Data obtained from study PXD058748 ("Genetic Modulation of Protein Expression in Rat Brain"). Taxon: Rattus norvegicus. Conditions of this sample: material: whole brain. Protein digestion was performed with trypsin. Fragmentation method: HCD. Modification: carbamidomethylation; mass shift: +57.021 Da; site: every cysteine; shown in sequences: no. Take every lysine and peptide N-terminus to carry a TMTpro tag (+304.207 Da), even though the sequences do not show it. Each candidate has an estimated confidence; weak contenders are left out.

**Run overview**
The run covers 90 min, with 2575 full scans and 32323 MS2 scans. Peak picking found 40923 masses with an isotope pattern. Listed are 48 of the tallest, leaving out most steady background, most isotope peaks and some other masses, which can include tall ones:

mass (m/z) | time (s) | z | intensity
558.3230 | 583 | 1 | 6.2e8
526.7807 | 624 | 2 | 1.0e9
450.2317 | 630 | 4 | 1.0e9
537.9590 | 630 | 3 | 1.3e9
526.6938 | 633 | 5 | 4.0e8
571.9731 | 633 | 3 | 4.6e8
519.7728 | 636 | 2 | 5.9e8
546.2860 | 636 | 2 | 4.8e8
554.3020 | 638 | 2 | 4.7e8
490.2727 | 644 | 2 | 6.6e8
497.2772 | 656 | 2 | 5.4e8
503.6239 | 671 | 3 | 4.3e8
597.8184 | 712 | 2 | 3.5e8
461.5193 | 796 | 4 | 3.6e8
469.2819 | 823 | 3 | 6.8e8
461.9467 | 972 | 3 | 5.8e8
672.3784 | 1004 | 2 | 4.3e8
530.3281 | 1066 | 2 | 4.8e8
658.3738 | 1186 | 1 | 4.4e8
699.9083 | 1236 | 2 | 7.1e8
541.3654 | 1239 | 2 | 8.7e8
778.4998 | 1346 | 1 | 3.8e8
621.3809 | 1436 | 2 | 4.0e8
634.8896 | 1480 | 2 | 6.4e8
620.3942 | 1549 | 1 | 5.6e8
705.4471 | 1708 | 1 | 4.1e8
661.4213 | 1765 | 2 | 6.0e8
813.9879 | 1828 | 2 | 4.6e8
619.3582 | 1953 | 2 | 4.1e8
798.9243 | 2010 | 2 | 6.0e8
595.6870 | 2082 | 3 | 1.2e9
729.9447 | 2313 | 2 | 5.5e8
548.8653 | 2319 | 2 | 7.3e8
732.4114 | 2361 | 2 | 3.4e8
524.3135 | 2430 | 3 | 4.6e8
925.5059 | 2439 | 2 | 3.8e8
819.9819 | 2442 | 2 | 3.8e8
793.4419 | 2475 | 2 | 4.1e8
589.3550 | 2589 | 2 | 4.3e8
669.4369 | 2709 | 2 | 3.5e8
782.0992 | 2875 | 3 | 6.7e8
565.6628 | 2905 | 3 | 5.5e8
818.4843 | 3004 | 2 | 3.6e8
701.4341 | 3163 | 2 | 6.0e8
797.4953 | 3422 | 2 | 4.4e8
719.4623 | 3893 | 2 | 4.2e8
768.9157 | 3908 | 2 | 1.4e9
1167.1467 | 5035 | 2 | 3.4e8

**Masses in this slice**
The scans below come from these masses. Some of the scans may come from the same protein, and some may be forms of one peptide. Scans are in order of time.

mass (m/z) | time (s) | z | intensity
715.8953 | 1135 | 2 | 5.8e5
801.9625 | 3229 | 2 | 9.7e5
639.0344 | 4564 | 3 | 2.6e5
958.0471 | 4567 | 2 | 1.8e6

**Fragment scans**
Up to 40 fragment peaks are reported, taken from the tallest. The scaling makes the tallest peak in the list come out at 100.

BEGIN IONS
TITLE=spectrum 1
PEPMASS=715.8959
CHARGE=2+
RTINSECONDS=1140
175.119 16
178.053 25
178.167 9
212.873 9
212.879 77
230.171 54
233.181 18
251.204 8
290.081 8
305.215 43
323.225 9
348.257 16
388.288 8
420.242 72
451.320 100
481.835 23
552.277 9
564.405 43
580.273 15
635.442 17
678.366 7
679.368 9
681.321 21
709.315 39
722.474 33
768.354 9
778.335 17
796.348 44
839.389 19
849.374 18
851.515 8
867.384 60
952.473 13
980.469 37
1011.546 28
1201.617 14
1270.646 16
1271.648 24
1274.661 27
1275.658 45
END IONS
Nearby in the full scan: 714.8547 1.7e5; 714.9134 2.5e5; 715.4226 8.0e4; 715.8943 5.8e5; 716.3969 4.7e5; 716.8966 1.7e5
Possible sequences:
1) DCESALK 99%
Assignments:
- y1, 451.320
- y2, 564.405
- y3, 635.442
- y4, 722.474
- y5, 851.515
- y6, 1011.546
- b1, 420.242
- b2, 580.273
- b3, 709.315
- b4, 796.348
- b5, 867.384
- b6, 980.469
- b4-H2O, 778.335
- b5-H2O, 849.374
- a2, 552.277
- a3, 681.321
- a4, 768.354
- a5, 839.389
- a6, 952.473
- internal-CE, 290.081
- cleaved tag, 305.215

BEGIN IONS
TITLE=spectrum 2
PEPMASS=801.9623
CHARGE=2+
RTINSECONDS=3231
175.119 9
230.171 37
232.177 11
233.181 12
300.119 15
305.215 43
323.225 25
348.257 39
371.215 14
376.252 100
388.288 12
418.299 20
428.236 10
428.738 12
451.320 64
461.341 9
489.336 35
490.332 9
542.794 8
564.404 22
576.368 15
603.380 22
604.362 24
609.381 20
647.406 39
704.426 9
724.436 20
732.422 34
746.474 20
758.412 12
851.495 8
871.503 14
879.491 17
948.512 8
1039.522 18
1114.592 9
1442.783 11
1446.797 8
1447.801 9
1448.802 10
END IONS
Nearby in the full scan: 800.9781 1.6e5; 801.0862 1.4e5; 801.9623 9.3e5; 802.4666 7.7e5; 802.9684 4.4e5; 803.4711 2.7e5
Possible sequences:
1) AINEFCLK 99%
Assignments:
- y1, 451.320
- y2, 564.404
- y3, 724.436
- y4, 871.503
- y6, 1114.592
- b1, 376.252
- b2, 489.336
- b3, 603.380
- b4, 732.422
- b5, 879.491
- b6, 1039.522
- a1, 348.257
- a2, 461.341
- a4, 704.426
- a5, 851.495
- cleaved tag, 305.215

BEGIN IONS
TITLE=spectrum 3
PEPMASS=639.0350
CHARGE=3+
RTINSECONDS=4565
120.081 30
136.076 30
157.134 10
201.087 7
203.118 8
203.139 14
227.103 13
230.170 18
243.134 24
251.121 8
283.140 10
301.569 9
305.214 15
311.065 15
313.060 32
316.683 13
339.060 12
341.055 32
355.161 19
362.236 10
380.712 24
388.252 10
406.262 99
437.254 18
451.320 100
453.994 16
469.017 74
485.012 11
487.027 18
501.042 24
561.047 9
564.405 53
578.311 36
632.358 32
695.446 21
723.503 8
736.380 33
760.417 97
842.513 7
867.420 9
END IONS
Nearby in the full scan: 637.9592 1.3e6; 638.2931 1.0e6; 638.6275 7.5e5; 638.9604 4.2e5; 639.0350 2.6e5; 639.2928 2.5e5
Possible sequences:
1) TPEQLEAFMLK 99%
Assignments:
- y1, 451.320
- y2, 564.405
- y3, 695.446
- y4, 842.513
- b1, 406.262
- b3, 632.358
- b4, 760.417
- internal-EA, 201.087
- internal-PE, 227.103
- internal-LE, 243.134
- internal-PEQ, 355.161
- imm. F, 120.081
- cleaved tag, 305.214

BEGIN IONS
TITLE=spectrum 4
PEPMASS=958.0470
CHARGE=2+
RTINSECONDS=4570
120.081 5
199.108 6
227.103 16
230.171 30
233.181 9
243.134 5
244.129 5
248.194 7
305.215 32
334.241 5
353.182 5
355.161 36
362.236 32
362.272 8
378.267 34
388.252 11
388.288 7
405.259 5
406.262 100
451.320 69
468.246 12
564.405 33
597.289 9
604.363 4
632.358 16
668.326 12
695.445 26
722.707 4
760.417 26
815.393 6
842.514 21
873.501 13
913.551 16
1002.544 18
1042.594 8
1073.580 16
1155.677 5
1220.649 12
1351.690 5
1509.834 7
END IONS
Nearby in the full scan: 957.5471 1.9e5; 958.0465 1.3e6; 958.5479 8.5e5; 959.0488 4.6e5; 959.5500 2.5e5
The same neutral mass as scan 3, in a different charge state and at about the same time. Shared peaks include that scan's b1, b3, b4, y1, y2, y3 and y4.
Possible sequences:
1) TPEQLEAFMLK 99%
Assignments:
- y1, 451.320
- y2, 564.405
- y3, 695.445
- y4, 842.514
- y5, 913.551
- y6, 1042.594
- y7, 1155.677
- y10, 1509.834
- b1, 406.262
- b3, 632.358
- b4, 760.417
- b5, 873.501
- b6, 1002.544
- b7, 1073.580
- b8, 1220.649
- b9, 1351.690
- a1, 378.267
- a3, 604.363
- internal-PE-CO, 199.108
- internal-PE, 227.103
- internal-LE, 243.134
- internal-PEQ, 355.161
- internal-PEQL, 468.246
- internal-PEQLE, 597.289
- internal-PEQLEA, 668.326
- imm. F, 120.081
- cleaved tag, 305.215

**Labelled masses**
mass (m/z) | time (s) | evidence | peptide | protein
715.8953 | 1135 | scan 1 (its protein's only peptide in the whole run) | DCESALK | Bmpr2 (rests on one peptide)
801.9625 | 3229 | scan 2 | AINEFCLK | Slc30a9
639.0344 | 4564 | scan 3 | TPEQLEAFMLK | Slc30a9
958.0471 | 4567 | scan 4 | TPEQLEAFMLK | Slc30a9

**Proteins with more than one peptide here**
- Scans 2, 3 and 4: 2 peptides of Proton-coupled zinc antiporter SLC30A9, mitochondrial (Slc30a9, A0A8I5ZUD8). These scans cover residues 135-142 and 522-532 of its 567 residues.